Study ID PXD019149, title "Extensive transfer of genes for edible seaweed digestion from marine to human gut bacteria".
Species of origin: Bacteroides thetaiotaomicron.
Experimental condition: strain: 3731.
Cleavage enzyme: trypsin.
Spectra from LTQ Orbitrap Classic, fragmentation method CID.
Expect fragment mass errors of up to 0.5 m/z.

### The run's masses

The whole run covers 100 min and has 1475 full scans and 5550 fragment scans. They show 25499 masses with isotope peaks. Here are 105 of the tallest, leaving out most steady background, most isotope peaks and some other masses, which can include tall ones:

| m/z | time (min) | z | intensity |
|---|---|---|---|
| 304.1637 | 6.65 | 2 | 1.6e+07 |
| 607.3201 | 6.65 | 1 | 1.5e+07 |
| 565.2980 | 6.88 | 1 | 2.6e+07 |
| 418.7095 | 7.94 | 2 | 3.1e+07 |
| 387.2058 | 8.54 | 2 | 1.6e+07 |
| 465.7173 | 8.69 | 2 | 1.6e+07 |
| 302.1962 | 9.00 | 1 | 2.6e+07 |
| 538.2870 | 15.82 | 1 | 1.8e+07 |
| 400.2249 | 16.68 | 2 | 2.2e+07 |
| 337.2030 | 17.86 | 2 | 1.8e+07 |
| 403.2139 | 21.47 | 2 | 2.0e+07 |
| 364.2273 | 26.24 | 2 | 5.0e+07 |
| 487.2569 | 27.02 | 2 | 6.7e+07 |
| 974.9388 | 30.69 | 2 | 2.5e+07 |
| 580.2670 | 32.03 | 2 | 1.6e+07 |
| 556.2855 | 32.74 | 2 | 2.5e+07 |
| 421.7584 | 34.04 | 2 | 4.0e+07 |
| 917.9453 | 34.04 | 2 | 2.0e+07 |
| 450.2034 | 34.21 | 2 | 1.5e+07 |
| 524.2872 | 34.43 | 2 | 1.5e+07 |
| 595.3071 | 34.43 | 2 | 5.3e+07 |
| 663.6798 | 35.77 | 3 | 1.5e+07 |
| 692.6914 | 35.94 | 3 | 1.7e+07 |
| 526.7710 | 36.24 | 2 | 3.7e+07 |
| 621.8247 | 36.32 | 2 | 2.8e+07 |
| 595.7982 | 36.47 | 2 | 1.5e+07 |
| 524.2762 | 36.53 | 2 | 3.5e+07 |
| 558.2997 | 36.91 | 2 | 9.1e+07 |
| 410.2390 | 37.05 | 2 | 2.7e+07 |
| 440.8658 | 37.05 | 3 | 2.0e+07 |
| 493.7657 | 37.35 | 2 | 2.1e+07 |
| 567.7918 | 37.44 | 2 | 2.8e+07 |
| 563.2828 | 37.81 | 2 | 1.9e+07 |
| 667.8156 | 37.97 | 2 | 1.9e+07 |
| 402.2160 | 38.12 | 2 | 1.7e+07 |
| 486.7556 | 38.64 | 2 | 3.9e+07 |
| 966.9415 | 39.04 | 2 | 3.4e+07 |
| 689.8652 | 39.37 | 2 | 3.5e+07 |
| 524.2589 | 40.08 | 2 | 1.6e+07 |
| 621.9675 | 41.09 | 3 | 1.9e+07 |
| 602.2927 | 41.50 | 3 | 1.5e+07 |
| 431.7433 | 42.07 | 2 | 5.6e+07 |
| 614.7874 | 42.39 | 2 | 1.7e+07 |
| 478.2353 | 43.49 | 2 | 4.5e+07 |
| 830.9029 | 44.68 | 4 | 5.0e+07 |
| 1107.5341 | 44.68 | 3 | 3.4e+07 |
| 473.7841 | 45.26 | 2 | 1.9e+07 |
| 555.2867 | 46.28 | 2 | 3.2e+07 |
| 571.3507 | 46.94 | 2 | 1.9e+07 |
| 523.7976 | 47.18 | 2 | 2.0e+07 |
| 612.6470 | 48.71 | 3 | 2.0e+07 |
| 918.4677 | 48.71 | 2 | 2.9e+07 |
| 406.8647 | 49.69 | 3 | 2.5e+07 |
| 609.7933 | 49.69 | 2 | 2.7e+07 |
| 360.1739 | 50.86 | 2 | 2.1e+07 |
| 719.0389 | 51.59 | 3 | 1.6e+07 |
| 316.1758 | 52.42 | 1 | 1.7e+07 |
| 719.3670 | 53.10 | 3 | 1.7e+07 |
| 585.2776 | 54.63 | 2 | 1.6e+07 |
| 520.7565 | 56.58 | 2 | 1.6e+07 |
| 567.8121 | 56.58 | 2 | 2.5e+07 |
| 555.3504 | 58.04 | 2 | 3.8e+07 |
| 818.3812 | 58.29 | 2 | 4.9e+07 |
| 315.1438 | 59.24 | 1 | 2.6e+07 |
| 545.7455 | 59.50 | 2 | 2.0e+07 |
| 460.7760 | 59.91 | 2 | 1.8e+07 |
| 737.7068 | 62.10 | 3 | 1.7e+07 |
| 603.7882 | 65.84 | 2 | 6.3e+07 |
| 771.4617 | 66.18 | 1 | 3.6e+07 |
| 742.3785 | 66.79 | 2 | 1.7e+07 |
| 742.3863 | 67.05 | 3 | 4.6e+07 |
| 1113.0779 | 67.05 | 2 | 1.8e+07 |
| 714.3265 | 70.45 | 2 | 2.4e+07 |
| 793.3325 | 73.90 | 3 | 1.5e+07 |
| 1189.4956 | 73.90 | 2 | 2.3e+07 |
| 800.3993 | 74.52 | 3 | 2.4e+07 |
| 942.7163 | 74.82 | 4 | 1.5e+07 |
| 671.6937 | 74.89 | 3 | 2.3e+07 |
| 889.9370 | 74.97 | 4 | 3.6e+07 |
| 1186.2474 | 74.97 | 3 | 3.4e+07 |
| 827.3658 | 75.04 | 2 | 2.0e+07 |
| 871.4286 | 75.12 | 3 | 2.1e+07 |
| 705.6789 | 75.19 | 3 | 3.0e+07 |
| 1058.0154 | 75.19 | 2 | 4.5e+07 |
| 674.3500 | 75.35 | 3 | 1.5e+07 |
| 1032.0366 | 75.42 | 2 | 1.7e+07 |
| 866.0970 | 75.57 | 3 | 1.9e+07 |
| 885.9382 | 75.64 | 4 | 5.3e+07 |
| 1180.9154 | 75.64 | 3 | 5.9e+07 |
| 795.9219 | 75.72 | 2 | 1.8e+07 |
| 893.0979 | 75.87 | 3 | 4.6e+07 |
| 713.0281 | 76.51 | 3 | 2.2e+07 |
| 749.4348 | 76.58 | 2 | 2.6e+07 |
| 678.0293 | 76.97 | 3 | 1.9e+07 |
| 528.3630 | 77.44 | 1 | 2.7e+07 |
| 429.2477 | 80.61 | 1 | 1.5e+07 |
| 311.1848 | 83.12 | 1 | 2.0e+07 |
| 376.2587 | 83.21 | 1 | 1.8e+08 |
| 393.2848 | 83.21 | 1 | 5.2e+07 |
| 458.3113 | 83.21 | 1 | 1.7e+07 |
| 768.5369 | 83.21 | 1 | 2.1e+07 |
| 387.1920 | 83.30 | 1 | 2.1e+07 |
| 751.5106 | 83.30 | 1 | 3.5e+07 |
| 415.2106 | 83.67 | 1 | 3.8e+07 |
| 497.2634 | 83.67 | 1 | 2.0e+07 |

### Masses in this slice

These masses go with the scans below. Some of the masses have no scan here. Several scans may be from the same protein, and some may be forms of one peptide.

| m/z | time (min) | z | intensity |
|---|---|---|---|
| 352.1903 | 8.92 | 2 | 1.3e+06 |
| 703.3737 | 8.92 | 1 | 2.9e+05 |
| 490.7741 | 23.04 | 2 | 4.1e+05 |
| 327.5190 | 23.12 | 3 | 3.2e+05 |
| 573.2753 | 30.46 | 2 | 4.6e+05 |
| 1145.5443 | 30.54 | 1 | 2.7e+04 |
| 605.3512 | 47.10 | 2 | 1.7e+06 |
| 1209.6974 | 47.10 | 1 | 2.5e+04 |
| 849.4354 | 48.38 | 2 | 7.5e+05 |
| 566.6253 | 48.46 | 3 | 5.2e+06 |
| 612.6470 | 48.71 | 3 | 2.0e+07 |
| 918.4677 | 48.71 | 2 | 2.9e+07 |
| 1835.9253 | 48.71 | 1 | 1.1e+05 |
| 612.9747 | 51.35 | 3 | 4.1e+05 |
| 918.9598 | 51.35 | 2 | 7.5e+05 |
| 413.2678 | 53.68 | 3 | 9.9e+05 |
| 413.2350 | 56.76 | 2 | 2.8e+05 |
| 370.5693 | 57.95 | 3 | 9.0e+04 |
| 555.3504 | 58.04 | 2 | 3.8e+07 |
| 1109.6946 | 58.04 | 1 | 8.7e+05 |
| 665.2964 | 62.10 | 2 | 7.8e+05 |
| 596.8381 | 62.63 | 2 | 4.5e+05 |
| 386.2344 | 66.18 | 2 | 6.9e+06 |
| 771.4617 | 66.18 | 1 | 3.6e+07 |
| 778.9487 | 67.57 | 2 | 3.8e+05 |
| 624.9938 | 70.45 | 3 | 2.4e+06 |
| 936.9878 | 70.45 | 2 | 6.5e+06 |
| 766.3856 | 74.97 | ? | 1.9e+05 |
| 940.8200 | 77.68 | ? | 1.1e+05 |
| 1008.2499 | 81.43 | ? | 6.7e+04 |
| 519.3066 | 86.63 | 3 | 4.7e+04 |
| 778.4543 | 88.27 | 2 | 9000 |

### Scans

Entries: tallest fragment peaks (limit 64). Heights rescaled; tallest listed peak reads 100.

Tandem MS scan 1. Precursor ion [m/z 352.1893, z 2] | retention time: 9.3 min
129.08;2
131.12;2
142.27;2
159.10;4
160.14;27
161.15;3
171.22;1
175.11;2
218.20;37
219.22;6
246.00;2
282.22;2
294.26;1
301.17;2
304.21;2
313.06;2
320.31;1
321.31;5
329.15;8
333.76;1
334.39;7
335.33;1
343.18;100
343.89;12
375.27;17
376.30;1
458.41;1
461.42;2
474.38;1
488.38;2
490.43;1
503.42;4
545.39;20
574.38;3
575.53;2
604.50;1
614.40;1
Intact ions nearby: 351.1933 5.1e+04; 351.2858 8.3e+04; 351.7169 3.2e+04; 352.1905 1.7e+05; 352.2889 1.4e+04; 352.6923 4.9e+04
Proposed sequence: GTGIAER (confidence 85%); alternatively anything else (confidence 15%)
What each peak is: 159.10: b2 | 301.17: a4 | 329.15: b4 | 343.18: prec-H2O²⁺ | 375.27: y3 | 376.30: y3 isotope | 545.39: y5

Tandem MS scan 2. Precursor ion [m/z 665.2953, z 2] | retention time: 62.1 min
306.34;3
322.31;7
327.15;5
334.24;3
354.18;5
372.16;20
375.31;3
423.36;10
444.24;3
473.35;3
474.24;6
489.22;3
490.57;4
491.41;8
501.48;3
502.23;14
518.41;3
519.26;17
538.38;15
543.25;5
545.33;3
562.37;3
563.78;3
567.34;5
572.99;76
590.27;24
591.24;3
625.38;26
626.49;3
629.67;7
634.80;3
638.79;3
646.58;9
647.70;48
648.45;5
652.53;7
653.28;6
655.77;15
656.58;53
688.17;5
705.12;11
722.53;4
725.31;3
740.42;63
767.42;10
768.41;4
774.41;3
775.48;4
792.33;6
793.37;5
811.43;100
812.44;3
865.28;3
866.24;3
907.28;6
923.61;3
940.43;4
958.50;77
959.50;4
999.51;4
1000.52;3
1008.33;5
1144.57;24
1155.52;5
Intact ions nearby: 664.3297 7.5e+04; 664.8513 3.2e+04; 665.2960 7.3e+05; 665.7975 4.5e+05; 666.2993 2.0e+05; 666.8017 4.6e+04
Proposed sequence: ANWFADSDTFR (confidence 99%)
What each peak is: 322.31: y2 | 354.18: b3-H2O | 372.16: b3 | 423.36: y3 | 491.41: a4 | 502.23: b4-NH3 | 519.26: b4 | 538.38: y4 | 562.37: a5 | 572.99: y9²⁺ | 590.27: b5 | 591.24: b5 isotope | 625.38: y5 | 626.49: y5 isotope | 656.58: prec-H2O²⁺ | 740.42: y6 | 774.41: b7-H2O | 792.33: b7 | 811.43: y7 | 812.44: y7 isotope | 940.43: y8-H2O | 958.50: y8 | 959.50: y8 isotope | 1144.57: y9 | 1155.52: b10

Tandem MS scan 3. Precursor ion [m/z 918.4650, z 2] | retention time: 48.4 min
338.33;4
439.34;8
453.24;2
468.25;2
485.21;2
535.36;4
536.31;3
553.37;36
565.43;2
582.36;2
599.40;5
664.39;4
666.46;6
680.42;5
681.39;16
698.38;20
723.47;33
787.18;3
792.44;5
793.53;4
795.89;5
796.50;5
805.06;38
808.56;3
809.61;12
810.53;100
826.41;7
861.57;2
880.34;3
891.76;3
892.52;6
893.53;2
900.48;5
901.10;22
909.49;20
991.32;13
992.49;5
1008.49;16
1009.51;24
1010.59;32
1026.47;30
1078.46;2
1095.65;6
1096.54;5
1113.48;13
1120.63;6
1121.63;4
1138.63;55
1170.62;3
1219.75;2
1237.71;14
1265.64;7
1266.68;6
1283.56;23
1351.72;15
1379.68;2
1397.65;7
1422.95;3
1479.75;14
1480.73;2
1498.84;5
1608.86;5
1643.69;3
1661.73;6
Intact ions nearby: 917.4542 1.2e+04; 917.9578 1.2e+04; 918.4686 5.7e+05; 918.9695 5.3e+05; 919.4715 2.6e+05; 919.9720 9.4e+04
Proposed sequence: NIEGANVQTVSGLNTYR (confidence 99%)
What each peak is: 338.33: y2 | 439.34: y3 | 468.25: b5-NH3 | 485.21: b5 | 535.36: y4-H2O | 553.37: y4 | 582.36: b6-NH3 | 599.40: b6 | 666.46: y5 | 680.42: b7-H2O | 681.39: b7-NH3 | 698.38: b7 | 723.47: y6 | 792.44: y7-H2O | 805.06: y15²⁺ | 808.56: b8-H2O | 809.61: b8-NH3 | 810.53: y7 | 826.41: b8 | 861.57: y16²⁺ | 892.52: y8-NH3 | 893.53: y8-NH3 isotope | 1008.49: b10-H2O | 1009.51: b10-NH3 | 1010.59: y9 | 1026.47: b10 | 1095.65: b11-H2O | 1113.48: b11 | 1120.63: y10-H2O | 1138.63: y10 | 1170.62: b12 | 1219.75: y11-H2O | 1237.71: y11 | 1265.64: b13-H2O | 1283.56: b13 | 1351.72: y12 | 1379.68: b14-H2O | 1397.65: b14 | 1422.95: y13 | 1479.75: y14 | 1498.84: b15 | 1608.86: y15 | 1643.69: b16-H2O | 1661.73: b16

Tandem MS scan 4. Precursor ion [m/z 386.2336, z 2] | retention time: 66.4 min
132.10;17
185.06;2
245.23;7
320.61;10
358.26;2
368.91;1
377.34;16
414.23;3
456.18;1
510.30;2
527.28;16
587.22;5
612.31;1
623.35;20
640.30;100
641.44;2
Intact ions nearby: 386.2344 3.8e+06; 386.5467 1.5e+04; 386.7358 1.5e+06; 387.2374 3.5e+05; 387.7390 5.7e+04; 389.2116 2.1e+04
Proposed sequence: AIDNILI (confidence 98%)
What each peak is: 132.10: y1 | 185.06: b2 | 245.23: y2 | 358.26: y3 | 377.34: prec-H2O²⁺ | 414.23: b4 | 510.30: b5-NH3 | 527.28: b5 | 587.22: y5 | 623.35: b6-NH3 | 640.30: b6 | 641.44: b6 isotope

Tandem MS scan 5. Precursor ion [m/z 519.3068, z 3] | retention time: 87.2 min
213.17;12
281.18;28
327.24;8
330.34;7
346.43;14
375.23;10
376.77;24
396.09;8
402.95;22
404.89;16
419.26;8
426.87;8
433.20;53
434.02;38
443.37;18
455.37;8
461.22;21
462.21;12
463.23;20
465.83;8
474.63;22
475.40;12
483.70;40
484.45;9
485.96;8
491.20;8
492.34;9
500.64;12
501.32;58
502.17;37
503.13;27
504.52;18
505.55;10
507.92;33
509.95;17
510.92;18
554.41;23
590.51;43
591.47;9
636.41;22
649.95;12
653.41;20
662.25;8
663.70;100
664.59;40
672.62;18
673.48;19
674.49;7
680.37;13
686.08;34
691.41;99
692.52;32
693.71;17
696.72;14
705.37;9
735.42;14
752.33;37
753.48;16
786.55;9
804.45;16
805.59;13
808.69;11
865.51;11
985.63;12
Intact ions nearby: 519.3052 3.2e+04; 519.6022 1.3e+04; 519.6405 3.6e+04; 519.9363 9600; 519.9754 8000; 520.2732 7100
Proposed sequence: VLNAGVVVLTENSLK (confidence 99%)
What each peak is: 213.17: b2 | 327.24: b3 or b7²⁺ | 330.34: y3-NH3 | 346.43: y6²⁺ | 376.77: b8²⁺ | 402.95: y7²⁺ | 433.20: b9²⁺ | 443.37: y4-H2O or y8-H2O²⁺ | 455.37: b5 | 461.22: y4 | 483.70: b10²⁺ | 554.41: b6 | 590.51: y5 | 591.47: y5 isotope | 653.41: b7 | 672.62: y13²⁺ | 691.41: y6 | 692.52: y6 isotope | 705.37: b14²⁺ | 752.33: b8 | 753.48: b8 isotope | 804.45: y7 | 865.51: b9

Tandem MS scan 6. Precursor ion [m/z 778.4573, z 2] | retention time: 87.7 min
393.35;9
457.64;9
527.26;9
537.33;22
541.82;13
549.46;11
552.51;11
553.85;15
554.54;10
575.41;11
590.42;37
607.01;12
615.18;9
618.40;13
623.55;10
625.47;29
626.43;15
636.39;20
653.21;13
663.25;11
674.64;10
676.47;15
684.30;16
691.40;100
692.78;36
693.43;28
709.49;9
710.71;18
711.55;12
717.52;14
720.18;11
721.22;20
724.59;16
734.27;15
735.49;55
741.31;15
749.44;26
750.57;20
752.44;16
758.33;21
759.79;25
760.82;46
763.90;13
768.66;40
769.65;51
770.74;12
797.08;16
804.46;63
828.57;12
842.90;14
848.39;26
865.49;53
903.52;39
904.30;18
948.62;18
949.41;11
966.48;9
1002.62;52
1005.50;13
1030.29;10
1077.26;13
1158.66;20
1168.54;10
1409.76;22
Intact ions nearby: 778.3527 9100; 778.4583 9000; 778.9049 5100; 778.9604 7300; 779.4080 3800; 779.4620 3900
Same neutral mass as scan 5, in a different charge state. Shared peaks include scan 5's b8, b9, y5, y6 and y7.
Proposed sequence: VLNAGVVVLTENSLK (confidence 99%)
What each peak is: 537.33: b6-NH3 | 590.42: y5 | 636.39: b7-NH3 | 691.40: y6 | 735.49: b8-NH3 | 752.44: b8 | 769.65: prec-H2O²⁺ | 804.46: y7 | 865.49: b9 | 903.52: y8 | 948.62: b10-H2O | 966.48: b10 | 1002.62: y9 | 1158.66: y11 | 1409.76: b14

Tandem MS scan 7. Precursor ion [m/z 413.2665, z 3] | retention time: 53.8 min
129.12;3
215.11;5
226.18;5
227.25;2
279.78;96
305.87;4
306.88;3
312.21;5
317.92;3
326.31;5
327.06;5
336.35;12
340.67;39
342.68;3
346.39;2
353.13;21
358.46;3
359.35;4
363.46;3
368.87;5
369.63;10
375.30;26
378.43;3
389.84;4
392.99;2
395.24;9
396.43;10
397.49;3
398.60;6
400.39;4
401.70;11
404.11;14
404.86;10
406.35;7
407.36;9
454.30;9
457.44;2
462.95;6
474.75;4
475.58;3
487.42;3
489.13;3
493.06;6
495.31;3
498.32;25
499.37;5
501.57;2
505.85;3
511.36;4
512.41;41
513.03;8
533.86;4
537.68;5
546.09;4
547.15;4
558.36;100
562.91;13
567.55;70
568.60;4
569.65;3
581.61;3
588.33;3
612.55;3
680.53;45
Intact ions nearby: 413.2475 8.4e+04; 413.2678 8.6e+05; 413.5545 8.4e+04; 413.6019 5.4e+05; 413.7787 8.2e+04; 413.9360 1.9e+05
Proposed sequence: KLLVILPEANK (confidence 80%); alternatively anything else (confidence 20%)
What each peak is: 279.78: y5²⁺ | 336.35: y6²⁺ | 340.67: b6²⁺ | 407.36: prec-H2O³⁺ | 454.30: b4 | 558.36: y5 | 567.55: b5 | 568.60: b5 isotope | 680.53: b6

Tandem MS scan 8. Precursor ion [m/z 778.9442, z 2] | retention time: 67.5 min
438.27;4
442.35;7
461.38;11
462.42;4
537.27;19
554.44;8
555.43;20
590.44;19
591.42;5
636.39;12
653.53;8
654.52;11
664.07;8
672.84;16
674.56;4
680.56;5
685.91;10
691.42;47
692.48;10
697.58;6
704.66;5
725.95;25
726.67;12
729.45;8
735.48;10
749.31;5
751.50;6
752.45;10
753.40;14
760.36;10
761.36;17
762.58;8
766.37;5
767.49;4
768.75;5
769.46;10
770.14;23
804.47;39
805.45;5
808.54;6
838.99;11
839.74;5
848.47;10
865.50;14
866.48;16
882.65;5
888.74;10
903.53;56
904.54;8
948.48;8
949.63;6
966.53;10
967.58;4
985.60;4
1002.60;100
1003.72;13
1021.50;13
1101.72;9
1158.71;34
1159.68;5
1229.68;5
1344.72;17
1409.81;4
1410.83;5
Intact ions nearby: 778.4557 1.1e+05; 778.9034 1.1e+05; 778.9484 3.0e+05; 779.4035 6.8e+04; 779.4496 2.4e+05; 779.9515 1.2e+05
Compared with scan 6, the neutral mass is about 0.97 Da heavier. Shared peaks include scan 6's y5, y6, y7, y8, y9 and y11.
Proposed sequence: VLN(+0.98)AGVVVLTENSLK (confidence 98%)
What each peak is: 438.27: b5-H2O | 461.38: y4 | 462.42: y4 isotope | 537.27: b6-H2O | 555.43: b6 | 590.44: y5 | 591.42: y5 isotope | 636.39: b7-H2O | 654.52: b7 | 664.07: y13-H2O²⁺ | 672.84: y13²⁺ | 691.42: y6 | 692.48: y6 isotope | 729.45: y14²⁺ | 735.48: b8-H2O | 753.40: b8 | 770.14: prec-H2O²⁺ | 804.47: y7 | 805.45: y7 isotope | 848.47: b9-H2O | 866.48: b9 | 903.53: y8 | 904.54: y8 isotope | 985.60: y9-NH3 | 1002.60: y9 | 1003.72: y9 isotope | 1101.72: y10 | 1158.71: y11 | 1159.68: y11 isotope | 1229.68: y12 | 1344.72: y13 | 1410.83: b14

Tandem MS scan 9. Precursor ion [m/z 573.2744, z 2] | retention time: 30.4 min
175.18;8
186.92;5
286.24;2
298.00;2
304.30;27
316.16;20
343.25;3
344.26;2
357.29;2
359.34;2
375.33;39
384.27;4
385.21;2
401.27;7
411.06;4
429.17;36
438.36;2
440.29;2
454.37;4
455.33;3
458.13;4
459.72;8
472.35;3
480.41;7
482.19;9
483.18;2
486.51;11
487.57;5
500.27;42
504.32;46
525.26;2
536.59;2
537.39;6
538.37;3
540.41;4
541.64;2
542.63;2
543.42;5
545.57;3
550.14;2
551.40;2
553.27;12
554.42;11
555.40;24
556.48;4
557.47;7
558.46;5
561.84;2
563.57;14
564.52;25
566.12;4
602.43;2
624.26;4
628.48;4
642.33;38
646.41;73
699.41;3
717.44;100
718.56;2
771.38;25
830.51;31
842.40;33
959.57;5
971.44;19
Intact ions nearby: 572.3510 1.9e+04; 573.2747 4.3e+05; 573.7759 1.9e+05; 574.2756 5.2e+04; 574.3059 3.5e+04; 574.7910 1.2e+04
Proposed sequence: DAEIAAAEAER (confidence 99%)
What each peak is: 175.18: y1 | 286.24: y2-H2O | 304.30: y2 | 316.16: b3 | 357.29: y3-H2O | 375.33: y3 | 401.27: a4 | 429.17: b4 | 480.41: y9²⁺ | 482.19: b5-H2O | 483.18: b5-H2O isotope | 500.27: b5 | 504.32: y4 | 553.27: b6-H2O | 564.52: prec-H2O²⁺ | 624.26: b7-H2O | 642.33: b7 | 646.41: y6 | 699.41: y7-H2O | 717.44: y7 | 718.56: y7 isotope | 771.38: b8 | 830.51: y8 | 842.40: b9 | 959.57: y9 | 971.44: b10

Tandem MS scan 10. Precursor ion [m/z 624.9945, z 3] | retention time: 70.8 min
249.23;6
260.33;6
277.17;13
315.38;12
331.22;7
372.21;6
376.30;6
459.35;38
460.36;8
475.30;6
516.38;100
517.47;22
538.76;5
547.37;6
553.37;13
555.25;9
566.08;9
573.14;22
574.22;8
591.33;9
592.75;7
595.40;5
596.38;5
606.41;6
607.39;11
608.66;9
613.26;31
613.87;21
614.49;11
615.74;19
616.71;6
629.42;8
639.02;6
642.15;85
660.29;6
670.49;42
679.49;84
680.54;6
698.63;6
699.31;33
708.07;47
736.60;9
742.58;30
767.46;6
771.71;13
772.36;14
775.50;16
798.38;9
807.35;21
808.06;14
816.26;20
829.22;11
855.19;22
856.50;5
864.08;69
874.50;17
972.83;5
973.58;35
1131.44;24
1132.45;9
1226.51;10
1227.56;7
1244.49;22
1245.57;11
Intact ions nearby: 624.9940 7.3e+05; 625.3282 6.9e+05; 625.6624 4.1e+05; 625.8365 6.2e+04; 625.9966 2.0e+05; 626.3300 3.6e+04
Proposed sequence: ELFSNPDVDGGLIGGAALK (confidence 99%)
What each peak is: 260.33: y2 | 315.38: y7²⁺ | 331.22: y3 | 459.35: y5 | 460.36: y5 isotope | 516.38: y6 | 517.47: y6 isotope | 591.33: b5 | 613.87: b12-H2O²⁺ | 629.42: y7 | 642.15: y14²⁺ | 660.29: a6 | 670.49: b13-H2O²⁺ or b6-H2O | 679.49: b13²⁺ | 699.31: y15²⁺ | 708.07: b14²⁺ | 736.60: b15²⁺ | 742.58: y8 or y16²⁺ | 772.36: b16²⁺ | 775.50: a7 | 798.38: b17-H2O²⁺ | 807.35: b17²⁺ or y17-H2O²⁺ | 816.26: y17²⁺ | 855.19: b18-H2O²⁺ | 856.50: y10 | 864.08: b18²⁺ | 874.50: a8 | 1131.44: b11 | 1132.45: b11 isotope | 1244.49: b12 | 1245.57: b12 isotope

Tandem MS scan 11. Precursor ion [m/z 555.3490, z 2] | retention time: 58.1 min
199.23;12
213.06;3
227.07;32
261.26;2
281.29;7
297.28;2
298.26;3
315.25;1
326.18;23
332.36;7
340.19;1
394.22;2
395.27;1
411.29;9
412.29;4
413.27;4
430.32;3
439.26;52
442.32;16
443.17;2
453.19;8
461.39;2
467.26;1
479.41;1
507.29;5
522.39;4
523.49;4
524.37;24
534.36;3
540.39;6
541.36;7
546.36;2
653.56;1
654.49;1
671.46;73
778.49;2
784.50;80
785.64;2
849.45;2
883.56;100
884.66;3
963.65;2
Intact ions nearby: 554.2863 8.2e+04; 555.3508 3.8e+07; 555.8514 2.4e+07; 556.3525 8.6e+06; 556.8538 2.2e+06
Proposed sequence: LLVILPEANK (confidence 99%)
What each peak is: 199.23: a2 | 227.07: b2 | 261.26: y2 | 298.26: a3 | 326.18: b3 | 332.36: y3 | 411.29: a4 | 439.26: b4 | 442.32: y8²⁺ | 461.39: y4 | 524.37: a5 | 534.36: b5-H2O | 540.39: y5-H2O | 541.36: y5-NH3 | 671.46: y6 | 778.49: b7 | 784.50: y7 | 785.64: y7 isotope | 849.45: b8 | 883.56: y8 | 884.66: y8 isotope | 963.65: b9

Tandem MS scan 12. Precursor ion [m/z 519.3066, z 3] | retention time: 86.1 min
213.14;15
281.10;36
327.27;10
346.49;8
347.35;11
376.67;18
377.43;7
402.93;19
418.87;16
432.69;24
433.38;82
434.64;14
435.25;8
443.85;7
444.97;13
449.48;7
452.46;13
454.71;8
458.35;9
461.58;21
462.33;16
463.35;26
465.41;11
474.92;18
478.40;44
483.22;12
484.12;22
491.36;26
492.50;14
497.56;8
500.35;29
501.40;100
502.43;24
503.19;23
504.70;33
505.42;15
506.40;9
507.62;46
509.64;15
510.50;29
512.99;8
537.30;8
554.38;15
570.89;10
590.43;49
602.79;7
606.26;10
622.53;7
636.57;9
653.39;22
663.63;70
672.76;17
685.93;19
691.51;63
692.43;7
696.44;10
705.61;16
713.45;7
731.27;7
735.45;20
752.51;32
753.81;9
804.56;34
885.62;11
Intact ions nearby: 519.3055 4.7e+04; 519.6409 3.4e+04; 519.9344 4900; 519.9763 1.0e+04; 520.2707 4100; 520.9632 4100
The same precursor as scan 5. The peaks in common include scan 5's b10²⁺, b14²⁺, y5, y6, y6²⁺, y7, y7²⁺ and y13²⁺.
Proposed sequence: VLNAGVVVLTENSLK (confidence 99%)
What each peak is: 213.14: b2 | 327.27: b3 or b7²⁺ | 346.49: y6²⁺ | 347.35: y3 | 402.93: y7²⁺ | 433.38: b9²⁺ | 452.46: y8²⁺ | 484.12: b10²⁺ | 554.38: b6 | 590.43: y5 | 653.39: b7 | 672.76: y13²⁺ | 691.51: y6 | 692.43: y6 isotope | 705.61: b14²⁺ | 752.51: b8 | 804.56: y7

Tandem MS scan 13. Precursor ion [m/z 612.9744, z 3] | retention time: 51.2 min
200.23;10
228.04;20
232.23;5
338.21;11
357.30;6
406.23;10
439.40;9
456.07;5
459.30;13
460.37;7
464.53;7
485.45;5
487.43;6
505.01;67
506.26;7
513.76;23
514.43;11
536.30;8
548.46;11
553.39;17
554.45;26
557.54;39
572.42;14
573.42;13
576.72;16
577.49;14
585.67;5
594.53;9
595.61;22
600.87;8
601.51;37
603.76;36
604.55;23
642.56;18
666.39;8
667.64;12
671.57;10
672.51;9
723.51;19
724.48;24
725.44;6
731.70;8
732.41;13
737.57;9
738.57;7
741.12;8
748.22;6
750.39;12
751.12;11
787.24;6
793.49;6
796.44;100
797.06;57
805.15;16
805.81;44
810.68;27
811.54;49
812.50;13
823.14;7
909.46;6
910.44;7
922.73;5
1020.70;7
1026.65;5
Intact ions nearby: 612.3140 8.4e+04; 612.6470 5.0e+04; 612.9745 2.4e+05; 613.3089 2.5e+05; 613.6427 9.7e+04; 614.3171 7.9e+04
Compared with scan 3, the neutral mass is about 0.99 Da heavier. The peaks in common include scan 3's b5, b10, y2 and y3.
Proposed sequence: NIEGANVQTVSGLN(+0.98)TYR (confidence 90%)
What each peak is: 200.23: a2 | 228.04: b2 | 338.21: y2 | 357.30: b3 | 439.40: y3 | 464.53: b9²⁺ | 485.45: b5 | 505.01: b10-H2O²⁺ | 513.76: b10²⁺ | 536.30: y4-H2O | 548.46: b11-H2O²⁺ | 554.45: y4 | 557.54: b11²⁺ | 642.56: b13²⁺ | 667.64: y5 | 724.48: y6 | 725.44: y6 isotope | 741.12: y14²⁺ | 750.39: b15²⁺ | 793.49: y7-H2O | 805.81: y15²⁺ | 811.54: y7 | 812.50: y7 isotope | 823.14: b16-H2O²⁺ | 909.46: b9-H2O | 1026.65: b10

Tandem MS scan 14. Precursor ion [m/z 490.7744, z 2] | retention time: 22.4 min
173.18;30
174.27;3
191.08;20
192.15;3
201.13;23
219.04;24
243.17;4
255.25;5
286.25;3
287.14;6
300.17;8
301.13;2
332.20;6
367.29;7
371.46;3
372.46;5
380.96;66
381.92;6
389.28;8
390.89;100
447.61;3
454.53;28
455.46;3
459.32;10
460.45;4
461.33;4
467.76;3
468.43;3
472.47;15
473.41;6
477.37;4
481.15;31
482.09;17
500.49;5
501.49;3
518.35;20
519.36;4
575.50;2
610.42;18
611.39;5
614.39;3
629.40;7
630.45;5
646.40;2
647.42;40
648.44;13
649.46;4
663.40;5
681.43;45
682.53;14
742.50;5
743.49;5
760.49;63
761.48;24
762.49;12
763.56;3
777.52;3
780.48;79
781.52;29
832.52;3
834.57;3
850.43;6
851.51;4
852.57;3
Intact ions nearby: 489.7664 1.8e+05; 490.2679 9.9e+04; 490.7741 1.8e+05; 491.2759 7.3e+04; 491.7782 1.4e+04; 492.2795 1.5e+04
Proposed sequence: SIVADKYGK (confidence 95%)
What each peak is: 173.18: a2 | 201.13: b2 | 300.17: b3 | 367.29: y3 | 390.89: y7²⁺ | 477.37: y4-H2O | 610.42: y5 | 611.39: y5 isotope | 614.39: b6 | 663.40: y6-H2O | 681.43: y6 | 682.53: y6 isotope | 777.52: b7 | 780.48: y7 | 781.52: y7 isotope | 834.57: b8

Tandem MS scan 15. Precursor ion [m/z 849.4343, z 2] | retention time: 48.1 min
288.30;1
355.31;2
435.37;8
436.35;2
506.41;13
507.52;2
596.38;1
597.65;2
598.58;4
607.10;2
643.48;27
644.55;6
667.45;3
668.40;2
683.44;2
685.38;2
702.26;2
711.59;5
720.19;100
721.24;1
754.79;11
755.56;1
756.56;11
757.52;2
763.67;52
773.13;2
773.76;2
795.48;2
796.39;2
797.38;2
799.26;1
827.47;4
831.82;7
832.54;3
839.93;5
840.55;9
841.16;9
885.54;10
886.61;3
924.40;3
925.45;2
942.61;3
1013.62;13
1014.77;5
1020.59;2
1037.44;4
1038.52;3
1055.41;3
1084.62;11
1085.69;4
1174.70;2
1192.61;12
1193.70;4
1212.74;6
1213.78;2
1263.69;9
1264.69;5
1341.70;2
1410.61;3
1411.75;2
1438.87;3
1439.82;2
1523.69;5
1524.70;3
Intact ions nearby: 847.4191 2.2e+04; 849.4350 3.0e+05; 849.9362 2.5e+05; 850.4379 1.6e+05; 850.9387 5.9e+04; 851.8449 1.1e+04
Proposed sequence: TASPEQAQEIHAFIR (confidence 99%)
What each peak is: 288.30: y2 | 435.37: y3 | 436.35: y3 isotope | 506.41: y4 | 507.52: y4 isotope | 596.38: b6-H2O | 607.10: y10²⁺ | 643.48: y5 | 644.55: y5 isotope | 667.45: b7-H2O | 685.38: b7 | 720.19: y12²⁺ | 756.56: y6 | 757.52: y6 isotope | 763.67: y13²⁺ | 795.48: b8-H2O | 796.39: b8-NH3 | 840.55: prec-H2O²⁺ | 885.54: y7 | 886.61: y7 isotope | 924.40: b9-H2O | 942.61: b9 | 1013.62: y8 | 1014.77: y8 isotope | 1037.44: b10-H2O | 1084.62: y9 | 1085.69: y9 isotope | 1192.61: b11 | 1193.70: b11 isotope | 1212.74: y10 | 1213.78: y10 isotope | 1263.69: b12 | 1264.69: b12 isotope | 1410.61: b13 | 1411.75: b13 isotope | 1438.87: y12 | 1439.82: y12 isotope | 1523.69: b14 | 1524.70: b14 isotope

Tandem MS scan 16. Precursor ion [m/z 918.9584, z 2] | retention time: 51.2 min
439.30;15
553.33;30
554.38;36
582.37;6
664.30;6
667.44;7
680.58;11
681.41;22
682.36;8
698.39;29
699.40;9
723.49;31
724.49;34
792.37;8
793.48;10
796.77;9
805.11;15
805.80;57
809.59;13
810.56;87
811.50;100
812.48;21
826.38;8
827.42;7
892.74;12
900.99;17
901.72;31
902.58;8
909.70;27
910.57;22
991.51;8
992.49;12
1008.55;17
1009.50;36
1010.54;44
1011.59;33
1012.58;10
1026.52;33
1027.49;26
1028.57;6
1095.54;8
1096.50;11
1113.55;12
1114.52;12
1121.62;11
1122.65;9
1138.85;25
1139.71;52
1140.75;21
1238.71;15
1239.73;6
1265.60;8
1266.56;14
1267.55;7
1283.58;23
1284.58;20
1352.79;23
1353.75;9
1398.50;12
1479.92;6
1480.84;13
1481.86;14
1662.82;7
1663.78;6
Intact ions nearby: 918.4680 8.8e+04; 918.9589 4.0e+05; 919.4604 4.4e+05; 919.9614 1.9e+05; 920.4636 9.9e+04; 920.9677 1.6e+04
Same neutral mass as scan 13, in a different charge state and at about the same time. Shared peaks include scan 13's b10, y3, y4, y5, y6, y7 and y15²⁺.
Proposed sequence: NIEGANVQTVSGLN(+0.98)TYR (confidence 95%)
What each peak is: 439.30: y3 | 554.38: y4 | 582.37: b6-NH3 | 667.44: y5 | 681.41: b7-NH3 | 682.36: b7-NH3 isotope | 698.39: b7 | 699.40: b7 isotope | 724.49: y6 | 793.48: y7-H2O | 805.80: y15²⁺ | 811.50: y7 | 812.48: y7 isotope | 826.38: b8 | 1008.55: b10-H2O | 1011.59: y9 | 1012.58: y9 isotope | 1026.52: b10 | 1027.49: b10 isotope | 1095.54: b11-H2O | 1113.55: b11 | 1121.62: y10-H2O | 1139.71: y10 | 1140.75: y10 isotope | 1238.71: y11 | 1239.73: y11 isotope | 1265.60: b13-H2O | 1352.79: y12 | 1353.75: y12 isotope | 1480.84: y14 | 1481.86: b15-H2O | 1662.82: b16 | 1663.78: b16 isotope

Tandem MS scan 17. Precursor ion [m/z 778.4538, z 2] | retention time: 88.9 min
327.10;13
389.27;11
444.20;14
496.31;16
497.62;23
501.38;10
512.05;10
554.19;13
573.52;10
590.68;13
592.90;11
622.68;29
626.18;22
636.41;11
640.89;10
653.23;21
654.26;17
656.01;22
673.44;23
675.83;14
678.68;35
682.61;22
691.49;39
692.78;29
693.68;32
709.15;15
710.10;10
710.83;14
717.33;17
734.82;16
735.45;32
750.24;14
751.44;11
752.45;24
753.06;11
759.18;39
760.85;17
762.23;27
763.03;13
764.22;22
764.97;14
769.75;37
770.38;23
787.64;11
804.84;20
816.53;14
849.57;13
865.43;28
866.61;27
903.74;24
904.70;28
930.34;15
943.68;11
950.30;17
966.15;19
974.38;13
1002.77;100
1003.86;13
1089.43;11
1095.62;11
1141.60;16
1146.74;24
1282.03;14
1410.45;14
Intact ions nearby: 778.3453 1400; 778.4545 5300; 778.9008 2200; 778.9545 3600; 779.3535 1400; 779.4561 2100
Same precursor as scan 6. Recurring here: that scan's b8, y6, y8 and y9.
Proposed sequence: VLNAGVVVLTENSLK (confidence 99%)
What each peak is: 636.41: b7-NH3 | 673.44: y6-H2O | 691.49: y6 | 735.45: b8-NH3 | 752.45: b8 | 769.75: prec-H2O²⁺ | 903.74: y8 | 1002.77: y9 | 1003.86: y9 isotope | 1095.62: b11

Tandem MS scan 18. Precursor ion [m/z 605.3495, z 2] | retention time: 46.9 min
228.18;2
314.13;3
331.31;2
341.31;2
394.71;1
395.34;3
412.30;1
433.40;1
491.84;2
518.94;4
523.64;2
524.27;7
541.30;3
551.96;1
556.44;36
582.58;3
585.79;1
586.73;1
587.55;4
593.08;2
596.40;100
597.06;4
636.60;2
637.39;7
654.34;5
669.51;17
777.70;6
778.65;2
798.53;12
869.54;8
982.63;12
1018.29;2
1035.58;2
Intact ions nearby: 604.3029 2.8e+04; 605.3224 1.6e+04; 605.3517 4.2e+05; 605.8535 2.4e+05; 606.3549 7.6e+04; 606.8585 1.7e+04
Proposed sequence: QVLAELPQGVR (confidence 99%)
What each peak is: 228.18: b2 | 331.31: y3 | 341.31: b3 | 395.34: b4-NH3 | 412.30: b4 | 491.84: y9²⁺ | 524.27: b5-NH3 | 556.44: y5 | 596.40: prec-H2O²⁺ | 637.39: b6-NH3 | 654.34: b6 | 669.51: y6 | 798.53: y7 | 869.54: y8 | 982.63: y9

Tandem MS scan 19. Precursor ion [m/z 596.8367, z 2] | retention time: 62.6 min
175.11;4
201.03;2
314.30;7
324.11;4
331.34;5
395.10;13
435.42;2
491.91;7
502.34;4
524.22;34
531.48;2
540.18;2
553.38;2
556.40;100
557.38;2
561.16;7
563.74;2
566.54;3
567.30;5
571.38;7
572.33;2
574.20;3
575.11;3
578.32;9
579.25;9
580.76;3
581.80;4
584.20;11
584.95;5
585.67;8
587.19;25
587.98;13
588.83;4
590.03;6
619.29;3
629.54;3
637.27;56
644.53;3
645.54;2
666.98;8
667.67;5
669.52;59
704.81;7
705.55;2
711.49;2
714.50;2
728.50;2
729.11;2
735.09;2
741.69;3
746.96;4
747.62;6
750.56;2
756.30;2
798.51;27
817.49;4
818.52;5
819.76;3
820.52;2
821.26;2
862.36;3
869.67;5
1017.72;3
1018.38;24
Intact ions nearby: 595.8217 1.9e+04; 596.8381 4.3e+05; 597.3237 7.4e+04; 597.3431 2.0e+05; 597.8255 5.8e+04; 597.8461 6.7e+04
Relative to scan 18, this peptide measures about 17.03 Da lighter. Recurring here: that scan's y3, y5, y6, y7 and y8. Moved by the same mass: that scan's b3 to 324.11, b4 to 395.10, b6 to 637.27.
Proposed sequence: (-17.03)-QVLAELPQGVR (confidence 99%)
What each peak is: 175.11: y1 | 314.30: y3-NH3 | 324.11: b3 | 331.34: y3 | 395.10: b4 | 524.22: b5 | 556.40: y5 | 557.38: y5 isotope | 637.27: b6 | 669.52: y6 | 798.51: y7 | 869.67: y8 | 1018.38: b10

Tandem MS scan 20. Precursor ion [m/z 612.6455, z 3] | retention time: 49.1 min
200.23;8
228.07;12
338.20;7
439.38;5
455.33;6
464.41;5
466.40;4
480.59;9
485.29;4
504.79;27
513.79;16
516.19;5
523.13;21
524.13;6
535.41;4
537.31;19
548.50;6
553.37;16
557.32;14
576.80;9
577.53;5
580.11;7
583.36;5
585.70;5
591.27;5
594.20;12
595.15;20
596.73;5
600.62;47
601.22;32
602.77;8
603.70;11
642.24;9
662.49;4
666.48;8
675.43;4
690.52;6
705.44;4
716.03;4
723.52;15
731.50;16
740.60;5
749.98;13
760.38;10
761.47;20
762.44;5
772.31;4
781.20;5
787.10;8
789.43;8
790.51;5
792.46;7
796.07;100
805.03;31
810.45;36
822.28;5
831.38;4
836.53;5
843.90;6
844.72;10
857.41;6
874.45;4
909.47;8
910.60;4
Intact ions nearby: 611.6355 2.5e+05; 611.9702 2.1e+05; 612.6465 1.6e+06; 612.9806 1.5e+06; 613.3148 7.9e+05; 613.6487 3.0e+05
Same neutral mass as scan 3, at another charge. Shared peaks include that scan's b5, y2, y3, y4, y5, y6, y7 and y15²⁺.
Proposed sequence: NIEGANVQTVSGLNTYR (confidence 99%)
What each peak is: 200.23: a2 | 228.07: b2 | 338.20: y2 | 439.38: y3 | 464.41: b9²⁺ | 485.29: b5 | 504.79: b10-H2O²⁺ | 513.79: b10²⁺ | 535.41: y4-H2O | 553.37: y4 | 557.32: b11²⁺ | 576.80: b12-H2O²⁺ | 642.24: b13²⁺ | 666.48: y5 | 705.44: y6-H2O | 723.52: y6 | 731.50: y14-H2O²⁺ | 740.60: y14²⁺ | 749.98: b15²⁺ | 792.46: y7-H2O | 796.07: y15-H2O²⁺ | 805.03: y15²⁺ | 810.45: y7

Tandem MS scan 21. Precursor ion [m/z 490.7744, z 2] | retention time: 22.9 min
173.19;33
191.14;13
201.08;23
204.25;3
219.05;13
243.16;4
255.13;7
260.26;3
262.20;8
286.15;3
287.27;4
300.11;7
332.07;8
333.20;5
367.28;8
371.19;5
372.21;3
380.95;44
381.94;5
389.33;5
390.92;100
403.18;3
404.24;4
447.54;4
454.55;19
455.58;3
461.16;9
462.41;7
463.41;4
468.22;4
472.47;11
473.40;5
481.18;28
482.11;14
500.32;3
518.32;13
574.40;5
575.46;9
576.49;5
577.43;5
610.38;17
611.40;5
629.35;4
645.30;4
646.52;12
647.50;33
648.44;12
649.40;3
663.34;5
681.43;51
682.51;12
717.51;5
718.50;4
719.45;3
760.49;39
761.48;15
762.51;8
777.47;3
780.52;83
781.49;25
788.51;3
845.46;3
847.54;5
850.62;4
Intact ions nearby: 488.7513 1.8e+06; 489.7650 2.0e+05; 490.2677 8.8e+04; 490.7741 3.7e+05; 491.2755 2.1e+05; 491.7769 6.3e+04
The same precursor as scan 14. Recurring here: that scan's b2, b7, y3, y5, y6, y7 and y7²⁺.
Proposed sequence: SIVADKYGK (confidence 90%)
What each peak is: 173.19: a2 | 201.08: b2 | 204.25: y2 | 367.28: y3 | 390.92: y7²⁺ | 468.22: b5-H2O | 610.38: y5 | 611.40: y5 isotope | 663.34: y6-H2O | 681.43: y6 | 682.51: y6 isotope | 760.49: b7-NH3 | 761.48: b7-NH3 isotope | 777.47: b7 | 780.52: y7 | 781.49: y7 isotope

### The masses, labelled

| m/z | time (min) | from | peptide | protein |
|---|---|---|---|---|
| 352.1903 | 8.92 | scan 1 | GTGIAER | N-acetyltransferase (A0A0P0FA92) |
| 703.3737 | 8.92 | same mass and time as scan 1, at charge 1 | GTGIAER | N-acetyltransferase (A0A0P0FA92) |
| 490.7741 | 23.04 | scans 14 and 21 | SIVADKYGK | tpiA |
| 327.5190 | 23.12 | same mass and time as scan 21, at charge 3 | SIVADKYGK | tpiA |
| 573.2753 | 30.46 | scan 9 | DAEIAAAEAER | YtxH domain-containing protein (A0A174VXA7) |
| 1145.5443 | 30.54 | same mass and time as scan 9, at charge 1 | DAEIAAAEAER | YtxH domain-containing protein (A0A174VXA7) |
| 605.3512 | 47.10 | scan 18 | QVLAELPQGVR | Pyridoxal phosphate homeostasis protein (A0A174UNS4) |
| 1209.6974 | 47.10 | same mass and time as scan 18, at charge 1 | QVLAELPQGVR | Pyridoxal phosphate homeostasis protein (A0A174UNS4) |
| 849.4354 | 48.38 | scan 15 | TASPEQAQEIHAFIR | tpiA |
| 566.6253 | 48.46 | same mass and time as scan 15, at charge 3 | TASPEQAQEIHAFIR | tpiA |
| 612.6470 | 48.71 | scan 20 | NIEGANVQTVSGLNTYR | rplD |
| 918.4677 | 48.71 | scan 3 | NIEGANVQTVSGLNTYR | rplD |
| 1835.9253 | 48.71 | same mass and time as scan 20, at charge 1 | NIEGANVQTVSGLNTYR | rplD |
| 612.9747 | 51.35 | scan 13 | NIEGANVQTVSGLN(+0.98)TYR | rplD |
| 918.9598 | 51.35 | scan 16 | NIEGANVQTVSGLN(+0.98)TYR | rplD |
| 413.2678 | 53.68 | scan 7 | KLLVILPEANK (uncertain) | rplD, if the peptide is right |
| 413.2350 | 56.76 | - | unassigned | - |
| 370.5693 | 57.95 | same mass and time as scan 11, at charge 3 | LLVILPEANK | rplD |
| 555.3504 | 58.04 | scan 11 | LLVILPEANK | rplD |
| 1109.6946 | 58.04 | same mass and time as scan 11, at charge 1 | LLVILPEANK | rplD |
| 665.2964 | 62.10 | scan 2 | ANWFADSDTFR | Pyridoxal phosphate homeostasis protein (A0A174UNS4) |
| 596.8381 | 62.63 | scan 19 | (-17.03)-QVLAELPQGVR | Pyridoxal phosphate homeostasis protein (A0A174UNS4) |
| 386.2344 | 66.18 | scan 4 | AIDNILI | rplD |
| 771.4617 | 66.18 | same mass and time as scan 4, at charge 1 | AIDNILI | rplD |
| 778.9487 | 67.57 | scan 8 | VLN(+0.98)AGVVVLTENSLK | rplD |
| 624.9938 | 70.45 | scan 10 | ELFSNPDVDGGLIGGAALK | tpiA |
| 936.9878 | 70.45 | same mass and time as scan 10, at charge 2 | ELFSNPDVDGGLIGGAALK | tpiA |
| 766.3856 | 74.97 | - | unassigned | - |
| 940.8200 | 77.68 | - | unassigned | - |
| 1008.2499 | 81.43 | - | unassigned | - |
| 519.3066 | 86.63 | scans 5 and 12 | VLNAGVVVLTENSLK | rplD |
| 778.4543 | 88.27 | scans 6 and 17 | VLNAGVVVLTENSLK | rplD |

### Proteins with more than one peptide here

- Scans 2, 18 and 19: 2 peptides of Pyridoxal phosphate homeostasis protein (DW011_18745, A0A174UNS4). These scans cover residues 9-19 and 179-189 of its 222 residues.
- Scans 3, 4, 5, 6, 8, 11, 12, 13, 16, 17 and 20: 4 peptides of Large ribosomal subunit protein uL4 (rplD, Q8A477). These scans cover residues 153-162 and 170-208 of its 208 residues. Scan 7 may belong here too.
- Scans 10, 14, 15 and 21: 3 peptides of Triosephosphate isomerase (tpiA, Q8A0U2). These scans cover residues 177-200 and 221-239 of its 252 residues.